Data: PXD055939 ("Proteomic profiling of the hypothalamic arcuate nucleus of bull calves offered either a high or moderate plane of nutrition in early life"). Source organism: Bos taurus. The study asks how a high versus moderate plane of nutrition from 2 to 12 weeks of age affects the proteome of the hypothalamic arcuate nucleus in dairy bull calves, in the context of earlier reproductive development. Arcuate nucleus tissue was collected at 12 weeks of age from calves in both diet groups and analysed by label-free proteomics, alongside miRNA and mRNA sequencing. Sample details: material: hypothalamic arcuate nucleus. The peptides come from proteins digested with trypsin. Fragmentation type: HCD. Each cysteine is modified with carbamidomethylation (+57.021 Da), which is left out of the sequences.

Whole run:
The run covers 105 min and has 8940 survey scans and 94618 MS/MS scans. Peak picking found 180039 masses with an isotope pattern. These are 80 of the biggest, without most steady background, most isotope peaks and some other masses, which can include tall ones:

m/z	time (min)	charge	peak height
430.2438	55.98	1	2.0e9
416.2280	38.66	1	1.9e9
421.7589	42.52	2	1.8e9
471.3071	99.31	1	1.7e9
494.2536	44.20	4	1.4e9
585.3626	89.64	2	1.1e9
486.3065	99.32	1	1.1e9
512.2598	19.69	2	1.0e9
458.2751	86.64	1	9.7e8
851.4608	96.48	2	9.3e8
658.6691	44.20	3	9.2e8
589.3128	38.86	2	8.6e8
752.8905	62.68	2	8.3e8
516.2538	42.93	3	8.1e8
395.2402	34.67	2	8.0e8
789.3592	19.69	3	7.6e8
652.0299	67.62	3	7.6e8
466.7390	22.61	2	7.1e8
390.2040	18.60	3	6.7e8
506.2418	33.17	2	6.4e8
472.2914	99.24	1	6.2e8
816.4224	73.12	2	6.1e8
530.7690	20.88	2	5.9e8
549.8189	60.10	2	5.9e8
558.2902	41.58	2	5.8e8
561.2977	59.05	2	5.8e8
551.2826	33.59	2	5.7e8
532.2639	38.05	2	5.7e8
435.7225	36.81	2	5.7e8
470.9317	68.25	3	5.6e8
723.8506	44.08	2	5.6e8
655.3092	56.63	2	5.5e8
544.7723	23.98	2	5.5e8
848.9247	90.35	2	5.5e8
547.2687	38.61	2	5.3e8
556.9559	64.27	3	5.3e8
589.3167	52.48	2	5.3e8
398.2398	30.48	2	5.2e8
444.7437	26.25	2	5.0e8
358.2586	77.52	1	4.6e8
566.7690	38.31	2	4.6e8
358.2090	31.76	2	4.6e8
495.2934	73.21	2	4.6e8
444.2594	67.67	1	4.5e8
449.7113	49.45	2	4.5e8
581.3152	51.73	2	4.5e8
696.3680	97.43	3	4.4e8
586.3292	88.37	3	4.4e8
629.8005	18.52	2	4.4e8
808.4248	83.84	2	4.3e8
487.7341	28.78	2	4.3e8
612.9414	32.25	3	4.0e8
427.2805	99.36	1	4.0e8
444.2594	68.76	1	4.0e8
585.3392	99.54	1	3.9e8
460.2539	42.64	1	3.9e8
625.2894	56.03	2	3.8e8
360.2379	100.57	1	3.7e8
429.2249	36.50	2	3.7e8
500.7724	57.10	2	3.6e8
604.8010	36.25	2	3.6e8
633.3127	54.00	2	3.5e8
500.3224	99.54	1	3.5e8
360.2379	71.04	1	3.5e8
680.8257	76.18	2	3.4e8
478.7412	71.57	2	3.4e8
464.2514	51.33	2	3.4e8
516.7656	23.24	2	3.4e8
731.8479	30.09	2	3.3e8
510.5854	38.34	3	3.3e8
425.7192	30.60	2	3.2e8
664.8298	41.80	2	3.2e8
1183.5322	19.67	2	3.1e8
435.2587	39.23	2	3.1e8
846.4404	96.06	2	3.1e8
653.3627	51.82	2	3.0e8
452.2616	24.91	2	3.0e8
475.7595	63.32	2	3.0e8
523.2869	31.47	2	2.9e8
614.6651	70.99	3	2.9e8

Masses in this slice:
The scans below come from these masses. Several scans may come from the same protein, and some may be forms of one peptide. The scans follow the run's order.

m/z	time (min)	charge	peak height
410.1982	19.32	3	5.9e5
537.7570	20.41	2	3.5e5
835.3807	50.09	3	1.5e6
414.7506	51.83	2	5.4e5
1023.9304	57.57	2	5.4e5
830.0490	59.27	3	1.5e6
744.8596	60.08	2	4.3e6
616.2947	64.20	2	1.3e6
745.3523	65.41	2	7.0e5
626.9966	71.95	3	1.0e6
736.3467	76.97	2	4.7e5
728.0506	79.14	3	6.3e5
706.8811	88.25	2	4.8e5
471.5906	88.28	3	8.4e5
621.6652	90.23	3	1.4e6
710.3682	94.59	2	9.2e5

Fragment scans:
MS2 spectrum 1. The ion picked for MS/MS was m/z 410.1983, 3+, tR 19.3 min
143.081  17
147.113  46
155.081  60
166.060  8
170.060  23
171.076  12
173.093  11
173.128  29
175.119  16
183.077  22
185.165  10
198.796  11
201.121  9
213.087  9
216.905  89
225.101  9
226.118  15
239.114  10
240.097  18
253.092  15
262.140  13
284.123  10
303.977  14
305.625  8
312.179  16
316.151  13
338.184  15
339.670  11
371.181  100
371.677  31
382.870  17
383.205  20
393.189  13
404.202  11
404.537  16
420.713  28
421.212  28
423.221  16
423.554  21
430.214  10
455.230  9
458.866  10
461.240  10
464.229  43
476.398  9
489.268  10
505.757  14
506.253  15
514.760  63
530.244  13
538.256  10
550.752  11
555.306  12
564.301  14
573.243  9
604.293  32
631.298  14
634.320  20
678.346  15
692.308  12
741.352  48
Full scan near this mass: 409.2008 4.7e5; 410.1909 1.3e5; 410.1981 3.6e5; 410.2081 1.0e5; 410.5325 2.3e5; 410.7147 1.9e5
Match: EATSVHDLNDK (almost certain, 99%)
Ions assigned: y1 = 147.113 | a2 = 173.093 | b2-H2O = 183.077 | y2 = 262.140 | b3-H2O = 284.123 | y6++ = 371.181 | y7++ = 420.713 | y7++ M+1 = 421.212 | y8-H2O++ = 455.230 | y8++ = 464.229 | y4 = 489.268 | y9++ = 514.760 | y5 = 604.293 | y6 = 741.352

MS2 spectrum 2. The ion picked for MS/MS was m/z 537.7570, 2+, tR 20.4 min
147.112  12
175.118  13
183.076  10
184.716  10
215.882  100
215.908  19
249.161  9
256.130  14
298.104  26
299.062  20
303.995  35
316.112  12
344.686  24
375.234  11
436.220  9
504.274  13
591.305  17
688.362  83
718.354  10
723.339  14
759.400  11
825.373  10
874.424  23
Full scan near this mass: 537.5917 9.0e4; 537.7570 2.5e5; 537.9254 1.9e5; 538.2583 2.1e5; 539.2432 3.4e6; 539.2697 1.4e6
Match: EADAPSEVTR (almost certain, 99%)
Ions assigned: y1 = 175.118 | b2-H2O = 183.076 | int(APS) = 256.130 | b3-H2O = 298.104 | b3 = 316.112 | y6++ = 344.686 | y3 = 375.234 | y4 = 504.274 | y5 = 591.305 | y6 = 688.362 | y7 = 759.400 | y8 = 874.424

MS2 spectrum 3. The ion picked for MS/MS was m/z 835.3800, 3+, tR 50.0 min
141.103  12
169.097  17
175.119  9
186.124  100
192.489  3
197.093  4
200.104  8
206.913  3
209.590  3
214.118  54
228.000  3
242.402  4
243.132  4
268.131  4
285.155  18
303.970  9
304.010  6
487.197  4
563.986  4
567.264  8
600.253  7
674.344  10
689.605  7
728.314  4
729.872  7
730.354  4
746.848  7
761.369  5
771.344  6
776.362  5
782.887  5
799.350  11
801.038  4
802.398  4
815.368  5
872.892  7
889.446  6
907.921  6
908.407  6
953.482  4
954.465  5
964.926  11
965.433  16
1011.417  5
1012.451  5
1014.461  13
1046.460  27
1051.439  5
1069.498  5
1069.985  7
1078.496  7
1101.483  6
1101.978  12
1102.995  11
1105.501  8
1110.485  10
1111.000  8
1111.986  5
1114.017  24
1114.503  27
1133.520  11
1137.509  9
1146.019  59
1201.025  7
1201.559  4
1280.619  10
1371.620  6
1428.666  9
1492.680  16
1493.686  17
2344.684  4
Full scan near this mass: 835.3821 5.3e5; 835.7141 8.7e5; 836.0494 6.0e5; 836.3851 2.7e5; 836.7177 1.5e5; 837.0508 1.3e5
Match: NVAQYNANHPDFPM(ox)QSEQLER (almost certain, 99%)
Ions assigned: y1 = 175.119 | a2 = 186.124 | b2-NH3 = 197.093 | int(AQ) = 200.104 | b2 = 214.118 | int(LE) = 243.132 | b3-NH3 = 268.131 | b3 = 285.155 | y9++ = 567.264 | y5 = 674.344 | y12++ = 746.848 | b7 = 761.369 | b14-H2O++ = 799.350 | y13++ = 815.368 | y7 = 889.446 | y15++ = 907.921 | y16++ = 964.926 | y16++ M+1 = 965.433 | b9 = 1012.451 | y17-CH4SO++ = 1014.461 | y17++ = 1046.460 | y18-CH4SO++ = 1078.496 | y18-H2O++ = 1101.483 | y18-NH3++ = 1101.978 | y18++ = 1110.485 | y19-CH4SO++ = 1114.017 | y9 = 1133.520 | y19-NH3++ = 1137.509 | y19++ = 1146.019 | y10 = 1280.619 | b12 = 1371.620 | y12-CH4SO = 1428.666 | y12 = 1492.680 | y12 M+1 = 1493.686

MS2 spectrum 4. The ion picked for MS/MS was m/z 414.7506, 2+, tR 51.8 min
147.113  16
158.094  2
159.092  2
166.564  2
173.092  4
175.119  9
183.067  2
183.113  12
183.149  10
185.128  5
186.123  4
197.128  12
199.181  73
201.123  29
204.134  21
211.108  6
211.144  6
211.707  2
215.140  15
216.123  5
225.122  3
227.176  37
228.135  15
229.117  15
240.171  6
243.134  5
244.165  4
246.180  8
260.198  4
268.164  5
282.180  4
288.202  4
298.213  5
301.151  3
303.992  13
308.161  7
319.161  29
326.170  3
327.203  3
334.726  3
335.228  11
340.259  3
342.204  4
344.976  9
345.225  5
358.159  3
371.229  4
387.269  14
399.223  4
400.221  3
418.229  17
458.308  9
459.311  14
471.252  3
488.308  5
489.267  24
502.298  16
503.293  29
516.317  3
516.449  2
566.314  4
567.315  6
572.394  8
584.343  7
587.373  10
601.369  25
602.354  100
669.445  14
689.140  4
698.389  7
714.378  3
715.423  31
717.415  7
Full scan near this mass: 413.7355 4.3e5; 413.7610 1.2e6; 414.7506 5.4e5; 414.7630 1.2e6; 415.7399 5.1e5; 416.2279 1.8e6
Match: LNVDVIR (almost certain, 99%)
Ions assigned: y1-NH3 = 158.094 | y1 = 175.119 | b2-NH3 = 211.108 | b2 = 228.135 | y2 = 288.202 | b3 = 327.203 | y3 = 387.269 | y4 = 502.298 | y5-NH3 = 584.343 | y5 = 601.369 | y6-NH3 = 698.389

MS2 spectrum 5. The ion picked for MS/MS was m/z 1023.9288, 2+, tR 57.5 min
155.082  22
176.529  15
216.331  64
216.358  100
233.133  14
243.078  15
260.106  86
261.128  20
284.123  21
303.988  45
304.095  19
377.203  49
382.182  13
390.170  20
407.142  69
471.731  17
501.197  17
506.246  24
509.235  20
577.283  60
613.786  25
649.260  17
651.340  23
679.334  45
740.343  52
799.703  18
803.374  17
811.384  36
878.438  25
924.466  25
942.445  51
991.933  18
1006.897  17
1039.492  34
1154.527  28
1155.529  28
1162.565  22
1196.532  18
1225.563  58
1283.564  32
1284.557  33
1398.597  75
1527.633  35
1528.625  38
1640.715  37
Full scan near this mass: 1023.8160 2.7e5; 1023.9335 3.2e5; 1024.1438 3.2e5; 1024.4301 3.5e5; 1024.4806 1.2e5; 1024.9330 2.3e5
Match: MQM(ox)LEDEDDLAYAETEK (almost certain, 99%)
Ions assigned: int(M(ox)L-CO) = 233.133 | b2-NH3 = 243.078 | b2 = 260.106 | int(M(ox)L) = 261.128 | y3 = 377.203 | int(M(ox)LE) = 390.170 | b3 = 407.142 | y4 = 506.246 | y5 = 577.283 | y6 = 740.343 | y7 = 811.384 | y8 = 924.466 | parent-CH4SO++ = 991.933 | y9 = 1039.492 | y10 = 1154.527 | y10 M+1 = 1155.529 | y11 = 1283.564 | y11 M+1 = 1284.557 | y12 = 1398.597 | y13 = 1527.633 | y13 M+1 = 1528.625 | y14 = 1640.715

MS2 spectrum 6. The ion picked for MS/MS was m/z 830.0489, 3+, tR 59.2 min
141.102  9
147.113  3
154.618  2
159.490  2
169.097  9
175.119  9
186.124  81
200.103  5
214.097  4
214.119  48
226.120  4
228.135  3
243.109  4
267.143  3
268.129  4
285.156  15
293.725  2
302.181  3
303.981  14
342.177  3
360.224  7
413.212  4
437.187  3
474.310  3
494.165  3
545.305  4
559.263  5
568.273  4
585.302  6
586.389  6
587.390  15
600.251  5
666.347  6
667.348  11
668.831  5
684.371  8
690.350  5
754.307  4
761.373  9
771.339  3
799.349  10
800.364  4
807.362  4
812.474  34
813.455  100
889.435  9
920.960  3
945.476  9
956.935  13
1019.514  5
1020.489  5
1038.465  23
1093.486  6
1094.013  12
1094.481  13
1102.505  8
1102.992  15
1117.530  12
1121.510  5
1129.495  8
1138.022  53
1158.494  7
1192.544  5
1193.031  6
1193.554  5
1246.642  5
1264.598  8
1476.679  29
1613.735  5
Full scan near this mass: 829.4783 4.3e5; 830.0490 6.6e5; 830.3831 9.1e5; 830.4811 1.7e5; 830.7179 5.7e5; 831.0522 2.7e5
Compared with scan 3, this peptide measures about 15.99 Da lighter. Shared peaks include scan 3's b2, b3, y1 and y7. Moved by the same mass, divided by the ion's charge: that scan's y9 to 1117.530, y9++ to 559.263, y10 to 1264.598, y12 to 1476.679, y13++ to 807.362.
Match: NVAQYNANHPDFPMQSEQLER (almost certain, 99%)
Ions assigned: y1 = 175.119 | a2 = 186.124 | int(AQ) = 200.103 | b2 = 214.119 | b3-H2O = 267.143 | b3-NH3 = 268.129 | b3 = 285.156 | b4 = 413.212 | int(NANH) = 437.187 | y4 = 545.305 | y9++ = 559.263 | y6 = 761.373 | b14++ = 800.364 | y13++ = 807.362 | y7 = 889.435 | y16++ = 956.935 | y8 = 1020.489 | y17++ = 1038.465 | y18-H2O++ = 1093.486 | y18++ = 1102.505 | y9 = 1117.530 | y19-NH3++ = 1129.495 | y19++ = 1138.022 | y10 = 1264.598 | y12 = 1476.679 | y13 = 1613.735

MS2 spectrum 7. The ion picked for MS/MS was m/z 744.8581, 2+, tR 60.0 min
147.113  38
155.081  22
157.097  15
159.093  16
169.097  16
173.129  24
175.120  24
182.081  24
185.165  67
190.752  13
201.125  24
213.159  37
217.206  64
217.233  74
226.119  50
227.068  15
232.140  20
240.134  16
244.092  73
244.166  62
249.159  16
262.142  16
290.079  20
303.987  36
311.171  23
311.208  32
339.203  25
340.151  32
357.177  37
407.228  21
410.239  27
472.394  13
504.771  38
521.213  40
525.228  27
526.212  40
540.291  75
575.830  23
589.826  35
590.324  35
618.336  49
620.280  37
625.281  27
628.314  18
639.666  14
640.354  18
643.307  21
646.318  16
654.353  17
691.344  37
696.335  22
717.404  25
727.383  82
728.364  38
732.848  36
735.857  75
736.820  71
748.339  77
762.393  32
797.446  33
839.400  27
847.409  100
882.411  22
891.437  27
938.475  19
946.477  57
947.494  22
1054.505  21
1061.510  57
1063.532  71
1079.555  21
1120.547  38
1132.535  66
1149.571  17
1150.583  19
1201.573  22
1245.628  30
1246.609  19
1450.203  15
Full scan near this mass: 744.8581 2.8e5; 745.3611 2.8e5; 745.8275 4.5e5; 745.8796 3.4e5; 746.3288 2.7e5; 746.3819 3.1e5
Match: QDLADVVQVCEGR (almost certain, 99%)
Ions assigned: y1 = 175.120 | b2-NH3 = 227.068 | y2 = 232.140 | b2 = 244.092 | b3-NH3 = 340.151 | b3 = 357.177 | y4 = 521.213 | b5-H2O = 525.228 | b5-NH3 = 526.212 | y5 = 620.280 | b6-NH3 = 625.281 | parent-H2O++ = 735.857 | y6 = 748.339 | y7 = 847.409 | y8 = 946.477 | y9 = 1061.510 | y10 = 1132.535 | y11 = 1245.628

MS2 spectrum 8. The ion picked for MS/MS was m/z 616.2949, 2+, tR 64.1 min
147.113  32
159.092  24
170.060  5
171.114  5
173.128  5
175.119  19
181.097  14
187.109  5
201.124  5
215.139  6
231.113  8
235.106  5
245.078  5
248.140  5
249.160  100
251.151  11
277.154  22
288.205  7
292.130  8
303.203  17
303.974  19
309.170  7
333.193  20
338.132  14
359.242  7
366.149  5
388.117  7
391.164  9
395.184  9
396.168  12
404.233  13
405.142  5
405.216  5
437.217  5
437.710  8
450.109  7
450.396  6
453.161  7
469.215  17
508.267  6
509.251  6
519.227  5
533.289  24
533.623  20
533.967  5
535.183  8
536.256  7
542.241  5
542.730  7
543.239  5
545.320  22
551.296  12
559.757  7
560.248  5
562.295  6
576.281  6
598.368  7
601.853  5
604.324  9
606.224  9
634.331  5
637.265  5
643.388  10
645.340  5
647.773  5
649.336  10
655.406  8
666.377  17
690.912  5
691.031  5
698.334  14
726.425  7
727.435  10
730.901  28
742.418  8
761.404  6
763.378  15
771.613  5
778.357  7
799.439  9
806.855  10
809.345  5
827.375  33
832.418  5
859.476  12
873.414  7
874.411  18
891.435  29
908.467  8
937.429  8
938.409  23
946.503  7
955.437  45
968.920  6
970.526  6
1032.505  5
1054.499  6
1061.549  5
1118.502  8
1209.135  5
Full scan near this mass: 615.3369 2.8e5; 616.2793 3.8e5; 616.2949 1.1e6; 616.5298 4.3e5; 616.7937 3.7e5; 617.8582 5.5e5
Match: LYQEM(ox)FAWK (almost certain, 99%)
Ions assigned: y1 = 147.113 | imm(W) = 159.092 | a2 = 249.160 | b2 = 277.154 | y2 = 333.193 | int(M(ox)FA) = 366.149 | y3 = 404.233 | int(QEM(ox)) = 405.142 | b3 = 405.216 | y7-H2O++ = 469.215 | y4-H2O = 533.289 | y4 = 551.296 | y8++ = 559.757 | y5 = 698.334 | y6-CH4SO = 763.378 | y6 = 827.375 | y7-CH4SO = 891.435 | y7-H2O = 937.429 | y7-NH3 = 938.409 | y7 = 955.437 | y8-CH4SO = 1054.499 | y8 = 1118.502

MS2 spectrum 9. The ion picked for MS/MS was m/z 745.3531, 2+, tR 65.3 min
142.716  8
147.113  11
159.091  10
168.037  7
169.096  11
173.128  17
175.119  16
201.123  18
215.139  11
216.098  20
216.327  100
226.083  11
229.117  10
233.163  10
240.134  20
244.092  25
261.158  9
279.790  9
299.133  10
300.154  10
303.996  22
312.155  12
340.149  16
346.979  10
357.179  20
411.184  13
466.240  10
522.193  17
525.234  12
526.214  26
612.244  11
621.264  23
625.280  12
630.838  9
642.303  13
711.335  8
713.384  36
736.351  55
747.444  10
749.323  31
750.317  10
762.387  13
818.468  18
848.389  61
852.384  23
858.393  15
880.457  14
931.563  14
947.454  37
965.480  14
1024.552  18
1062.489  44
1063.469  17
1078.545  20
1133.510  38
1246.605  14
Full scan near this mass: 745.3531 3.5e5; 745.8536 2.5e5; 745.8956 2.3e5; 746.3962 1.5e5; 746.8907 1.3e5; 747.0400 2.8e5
Match: no peptide assigned

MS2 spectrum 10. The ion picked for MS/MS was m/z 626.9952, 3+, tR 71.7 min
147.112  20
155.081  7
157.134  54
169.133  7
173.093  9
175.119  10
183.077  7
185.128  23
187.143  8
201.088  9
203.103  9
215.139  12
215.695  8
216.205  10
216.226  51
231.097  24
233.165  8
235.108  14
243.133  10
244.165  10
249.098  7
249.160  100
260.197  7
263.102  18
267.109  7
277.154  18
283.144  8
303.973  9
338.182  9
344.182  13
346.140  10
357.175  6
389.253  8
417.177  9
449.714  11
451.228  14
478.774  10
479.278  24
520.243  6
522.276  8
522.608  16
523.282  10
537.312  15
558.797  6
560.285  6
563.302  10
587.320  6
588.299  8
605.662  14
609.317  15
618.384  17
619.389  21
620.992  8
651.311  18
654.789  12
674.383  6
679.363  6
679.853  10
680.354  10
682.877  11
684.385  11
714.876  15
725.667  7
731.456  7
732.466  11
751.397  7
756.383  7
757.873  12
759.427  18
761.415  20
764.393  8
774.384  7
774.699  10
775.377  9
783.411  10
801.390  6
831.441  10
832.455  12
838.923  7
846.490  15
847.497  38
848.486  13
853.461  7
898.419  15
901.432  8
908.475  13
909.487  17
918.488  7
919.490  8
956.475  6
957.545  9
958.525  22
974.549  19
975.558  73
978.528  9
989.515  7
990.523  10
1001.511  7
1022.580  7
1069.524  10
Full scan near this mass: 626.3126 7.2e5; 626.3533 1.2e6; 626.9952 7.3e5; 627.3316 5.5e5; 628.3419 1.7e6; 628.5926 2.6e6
Match: ALEHALTLEHIM(ox)DLTR (highly likely, 90%)
Ions assigned: a2 = 157.134 | y1 = 175.119 | b2 = 185.128 | y3 = 389.253 | b4 = 451.228 | b5 = 522.276 | y13+++ = 522.608 | parent-CH4SO+++ = 605.662 | parent-H2O+++ = 620.992 | y5 = 651.311 | y11++ = 679.363 | y12-CH4SO++ = 682.877 | y12++ = 714.876 | y6 = 764.393 | y13++ = 783.411 | y14-H2O++ = 838.923 | b9 = 978.528

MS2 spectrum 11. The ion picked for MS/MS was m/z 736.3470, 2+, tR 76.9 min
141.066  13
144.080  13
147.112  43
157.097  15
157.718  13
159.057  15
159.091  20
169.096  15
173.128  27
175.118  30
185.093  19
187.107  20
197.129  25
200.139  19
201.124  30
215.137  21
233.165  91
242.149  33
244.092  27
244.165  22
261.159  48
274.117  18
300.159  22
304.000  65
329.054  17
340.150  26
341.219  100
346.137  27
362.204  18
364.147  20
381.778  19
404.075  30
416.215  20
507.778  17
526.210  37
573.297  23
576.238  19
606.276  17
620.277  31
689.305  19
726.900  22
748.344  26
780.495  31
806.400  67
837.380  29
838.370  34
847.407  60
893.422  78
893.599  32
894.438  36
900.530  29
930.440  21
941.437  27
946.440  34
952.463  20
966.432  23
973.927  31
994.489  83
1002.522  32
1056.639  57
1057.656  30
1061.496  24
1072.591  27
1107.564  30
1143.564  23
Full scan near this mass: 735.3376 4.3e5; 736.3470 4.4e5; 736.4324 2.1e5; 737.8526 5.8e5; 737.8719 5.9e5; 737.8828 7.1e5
Compared with scan 7, this peptide measures about 17.02 Da lighter. The peaks in common include that scan's y1, y5, y6, y7 and y9. Moved by the same mass: scan 7's b3 to 340.150.
Match: (pyro)-QDLADVVQVCEGR (highly likely, 90%)
Ions assigned: y1 = 175.118 | b3 = 340.150 | b5 = 526.210 | y5 = 620.277 | y6 = 748.344 | y7 = 847.407 | y9 = 1061.496
Likely also present: TSQVYLIVQVPPK, 2+, precursor 736.43. Ions: y1 = 147.112 | y2 = 244.165 | y3 = 341.219 | b4 = 416.215 | y7 = 780.495 | y9 = 1056.639

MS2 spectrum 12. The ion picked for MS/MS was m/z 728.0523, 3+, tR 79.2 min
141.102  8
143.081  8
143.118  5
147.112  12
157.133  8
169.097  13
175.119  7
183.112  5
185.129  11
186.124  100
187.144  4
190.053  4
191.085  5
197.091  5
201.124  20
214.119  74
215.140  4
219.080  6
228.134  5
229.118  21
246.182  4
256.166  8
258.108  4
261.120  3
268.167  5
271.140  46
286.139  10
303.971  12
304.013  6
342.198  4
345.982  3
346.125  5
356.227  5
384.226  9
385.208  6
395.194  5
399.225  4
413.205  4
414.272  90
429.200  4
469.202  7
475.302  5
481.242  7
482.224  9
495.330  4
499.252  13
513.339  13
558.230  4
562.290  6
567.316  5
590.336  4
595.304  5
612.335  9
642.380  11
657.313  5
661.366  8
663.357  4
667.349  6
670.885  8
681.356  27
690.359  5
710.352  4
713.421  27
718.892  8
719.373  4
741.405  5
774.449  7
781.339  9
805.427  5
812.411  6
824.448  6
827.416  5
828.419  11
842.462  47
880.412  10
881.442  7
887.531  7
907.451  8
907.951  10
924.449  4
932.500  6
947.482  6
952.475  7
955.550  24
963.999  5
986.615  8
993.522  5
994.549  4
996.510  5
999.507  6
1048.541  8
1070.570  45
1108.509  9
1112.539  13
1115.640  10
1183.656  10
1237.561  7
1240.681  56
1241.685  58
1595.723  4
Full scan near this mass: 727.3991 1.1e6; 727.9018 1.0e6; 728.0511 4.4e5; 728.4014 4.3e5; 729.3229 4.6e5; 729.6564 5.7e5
Match: LAALSAHVTELEEDLDTARK (highly likely, 90%)
Ions assigned: y1 = 147.112 | a2 = 157.133 | b2 = 185.129 | b3 = 256.166 | y4 = 475.302 | y5 = 590.336 | y10++ = 595.304 | y19+++ = 690.359 | y12++ = 710.352 | y14++ = 828.419 | y16++ = 907.451 | y16++ M+1 = 907.951 | y8 = 947.482 | y17++ = 963.999 | b10 = 993.522 | y18++ = 999.507
Likely also present: NVGLDIEAEVPAVK, 2+, precursor 727.40. Ions: b2 = 214.119 | y2 = 246.182 | b3 = 271.140 | b4 = 384.226 | y4 = 414.272 | b5 = 499.252 | y5 = 513.339 | b6 = 612.335 | y6 = 642.380 | y7 = 713.421 | b8 = 812.411 | y8 = 842.462 | y9 = 955.550 | y10 = 1070.570 | y11 = 1183.656 | y12 = 1240.681

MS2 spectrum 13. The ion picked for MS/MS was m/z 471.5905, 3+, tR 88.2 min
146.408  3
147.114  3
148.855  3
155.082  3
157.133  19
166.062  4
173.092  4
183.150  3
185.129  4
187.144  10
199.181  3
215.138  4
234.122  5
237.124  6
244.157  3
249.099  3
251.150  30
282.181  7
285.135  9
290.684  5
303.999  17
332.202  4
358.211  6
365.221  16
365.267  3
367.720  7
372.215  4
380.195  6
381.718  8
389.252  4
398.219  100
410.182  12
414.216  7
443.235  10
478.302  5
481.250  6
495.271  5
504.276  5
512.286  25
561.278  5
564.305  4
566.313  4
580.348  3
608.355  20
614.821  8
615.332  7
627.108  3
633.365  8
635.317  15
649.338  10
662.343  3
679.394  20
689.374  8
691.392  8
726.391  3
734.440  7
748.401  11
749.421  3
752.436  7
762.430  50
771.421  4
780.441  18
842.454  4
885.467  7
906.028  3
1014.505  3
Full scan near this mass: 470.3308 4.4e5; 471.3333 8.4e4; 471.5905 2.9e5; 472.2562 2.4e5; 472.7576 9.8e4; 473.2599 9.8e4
Match: ALTLEHIMDLTR (highly likely, 90%)
Ions assigned: a2 = 157.133 | b2 = 185.129 | y3 = 389.252 | y7++ = 443.235 | y4 = 504.276 | y9++ = 564.305 | y10++ = 614.821 | y5 = 635.317 | y6 = 748.401 | y7 = 885.467 | y8 = 1014.505

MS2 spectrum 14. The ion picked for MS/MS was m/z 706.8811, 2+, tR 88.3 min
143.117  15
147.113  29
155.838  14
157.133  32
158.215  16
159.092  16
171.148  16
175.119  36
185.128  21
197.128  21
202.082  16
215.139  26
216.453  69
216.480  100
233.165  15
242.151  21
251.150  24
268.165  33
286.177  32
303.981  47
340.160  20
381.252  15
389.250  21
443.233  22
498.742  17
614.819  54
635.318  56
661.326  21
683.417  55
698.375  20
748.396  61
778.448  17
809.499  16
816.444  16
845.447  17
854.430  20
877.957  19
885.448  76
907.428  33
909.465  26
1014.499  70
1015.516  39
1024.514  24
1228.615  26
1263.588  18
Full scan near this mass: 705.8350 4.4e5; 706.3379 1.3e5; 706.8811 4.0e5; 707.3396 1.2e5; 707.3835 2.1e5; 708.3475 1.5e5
Same neutral mass as scan 13, at another charge and at about the same time. Recurring here: that scan's b2, y3, y5, y6, y7, y7++, y8 and y10++.
Match: ALTLEHIMDLTR (almost certain, 99%)
Ions assigned: a2 = 157.133 | y1 = 175.119 | b2 = 185.128 | int(LT-H2O) = 197.128 | int(LT) = 215.139 | int(HI) = 251.150 | b3-H2O = 268.165 | b3 = 286.177 | b4-H2O = 381.252 | y3 = 389.250 | y7++ = 443.233 | y8-H2O++ = 498.742 | y10++ = 614.819 | y5 = 635.318 | parent-NH3++ = 698.375 | y6 = 748.396 | b7 = 778.448 | y7 = 885.448 | y8 = 1014.499 | b9 = 1024.514 | y10 = 1228.615

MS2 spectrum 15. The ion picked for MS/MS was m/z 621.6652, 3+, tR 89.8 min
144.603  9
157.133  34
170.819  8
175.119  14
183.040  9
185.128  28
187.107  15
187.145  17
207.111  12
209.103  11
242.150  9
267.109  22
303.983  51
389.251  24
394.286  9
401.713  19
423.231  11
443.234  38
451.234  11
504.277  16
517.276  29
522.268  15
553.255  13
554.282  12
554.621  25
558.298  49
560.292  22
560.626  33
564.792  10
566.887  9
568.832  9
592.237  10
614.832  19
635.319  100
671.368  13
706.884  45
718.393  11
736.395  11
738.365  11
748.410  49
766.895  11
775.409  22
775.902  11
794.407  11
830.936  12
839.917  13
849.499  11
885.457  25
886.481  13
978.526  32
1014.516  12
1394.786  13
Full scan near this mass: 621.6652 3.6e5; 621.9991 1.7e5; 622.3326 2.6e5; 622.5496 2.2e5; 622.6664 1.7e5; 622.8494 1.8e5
Against scan 10, the neutral mass is about 15.99 Da lighter. Recurring here: scan 10's b2, b4, b5, b9, y1 and y3. Shifted by that mass, divided by the ion's charge: scan 10's y5 to 635.319, y6 to 748.410, y11++ to 671.368, y12++ to 706.884, y13++ to 775.409.
Match: ALEHALTLEHIMDLTR (almost certain, 99%)
Ions assigned: a2 = 157.133 | y1 = 175.119 | b2 = 185.128 | int(HA) = 209.103 | int(EH) = 267.109 | y3 = 389.251 | y7++ = 443.234 | b4 = 451.234 | y4 = 504.277 | y13+++ = 517.276 | b5 = 522.268 | b10++ = 558.298 | y14+++ = 560.292 | y14+++ M+1 = 560.626 | b11++ = 614.832 | y5 = 635.319 | y11++ = 671.368 | y12++ = 706.884 | b7-H2O = 718.393 | b7 = 736.395 | y6 = 748.410 | y13-NH3++ = 766.895 | y13++ = 775.409 | b14++ = 794.407 | y14-H2O++ = 830.936 | y14++ = 839.917 | b8 = 849.499 | y7 = 885.457 | b9 = 978.526 | y8 = 1014.516

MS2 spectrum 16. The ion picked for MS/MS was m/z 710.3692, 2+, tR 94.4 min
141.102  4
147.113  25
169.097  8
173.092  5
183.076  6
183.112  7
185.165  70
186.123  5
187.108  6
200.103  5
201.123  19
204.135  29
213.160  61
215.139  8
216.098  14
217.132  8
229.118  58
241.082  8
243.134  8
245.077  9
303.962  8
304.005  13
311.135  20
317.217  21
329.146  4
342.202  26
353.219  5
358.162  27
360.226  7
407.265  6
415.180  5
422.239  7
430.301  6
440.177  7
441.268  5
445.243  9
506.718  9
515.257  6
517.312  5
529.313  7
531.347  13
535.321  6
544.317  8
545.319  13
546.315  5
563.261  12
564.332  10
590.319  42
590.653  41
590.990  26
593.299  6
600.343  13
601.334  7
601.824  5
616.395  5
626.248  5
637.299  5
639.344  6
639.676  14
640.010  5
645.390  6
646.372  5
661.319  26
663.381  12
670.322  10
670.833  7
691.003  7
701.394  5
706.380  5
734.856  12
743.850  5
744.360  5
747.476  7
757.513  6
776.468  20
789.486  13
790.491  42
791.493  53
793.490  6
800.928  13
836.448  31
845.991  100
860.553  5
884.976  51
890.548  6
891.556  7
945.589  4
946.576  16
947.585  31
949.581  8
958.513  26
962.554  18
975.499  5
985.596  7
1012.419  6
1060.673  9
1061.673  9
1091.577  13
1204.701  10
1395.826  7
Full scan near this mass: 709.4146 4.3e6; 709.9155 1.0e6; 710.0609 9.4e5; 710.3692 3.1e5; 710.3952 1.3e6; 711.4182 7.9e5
Match: EAQEWLQQFIK (highly likely, 90%)
Ions assigned: y1 = 147.113 | a2 = 173.092 | b2-H2O = 183.076 | b3-H2O = 311.135 | b3 = 329.146 | y3 = 407.265 | b4-H2O = 440.177 | y4-H2O = 517.312 | y4 = 535.321 | b5-H2O = 626.248 | y5 = 663.381 | y6 = 776.468 | y7 = 962.554 | y8 = 1091.577
Likely also present: IVFPAAEDREQDLITIIGK, 3+, precursor 710.06. Ions: y2 = 204.135 | b2 = 213.160 | y3 = 317.217 | b3 = 360.226 | y4 = 430.301 | y5 = 531.347 | y7 = 757.513

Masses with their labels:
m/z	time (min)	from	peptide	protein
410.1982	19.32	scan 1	EATSVHDLNDK	PPFIA1
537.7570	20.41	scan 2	EADAPSEVTR	ITPRID2
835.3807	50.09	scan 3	NVAQYNANHPDFPM(ox)QSEQLER	DYNC1H1
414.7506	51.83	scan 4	LNVDVIR	SYT17
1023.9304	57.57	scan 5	MQM(ox)LEDEDDLAYAETEK	DYNC1H1
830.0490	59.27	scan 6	NVAQYNANHPDFPMQSEQLER	DYNC1H1
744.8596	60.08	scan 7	QDLADVVQVCEGR	DYNC1H1
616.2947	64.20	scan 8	LYQEM(ox)FAWK	DYNC1H1
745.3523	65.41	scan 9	unlabelled	-
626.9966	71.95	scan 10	ALEHALTLEHIM(ox)DLTR	DYNC1H1
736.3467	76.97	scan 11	(pyro)-QDLADVVQVCEGR	DYNC1H1
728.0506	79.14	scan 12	LAALSAHVTELEEDLDTARK	PPFIA1
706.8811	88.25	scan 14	ALTLEHIMDLTR	DYNC1H1
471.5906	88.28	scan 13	ALTLEHIMDLTR	DYNC1H1
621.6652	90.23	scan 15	ALEHALTLEHIMDLTR	DYNC1H1
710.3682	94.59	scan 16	EAQEWLQQFIK	ECHDC1

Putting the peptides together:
- Scans 1 and 12: 2 peptides of PTPRF interacting protein alpha 1 (PPFIA1, F1MD37). These scans cover residues 273-292 and 335-345 of its 1227 residues.
- Scans 3, 5, 6, 7, 8, 10, 11, 13, 14 and 15: 6 peptides of Cytoplasmic dynein 1 heavy chain 1 (DYNC1H1, E1BDX8). These scans cover residues 981-989, 2461-2476, 2493-2513, 4371-4387 and 4454-4466 of its 4671 residues.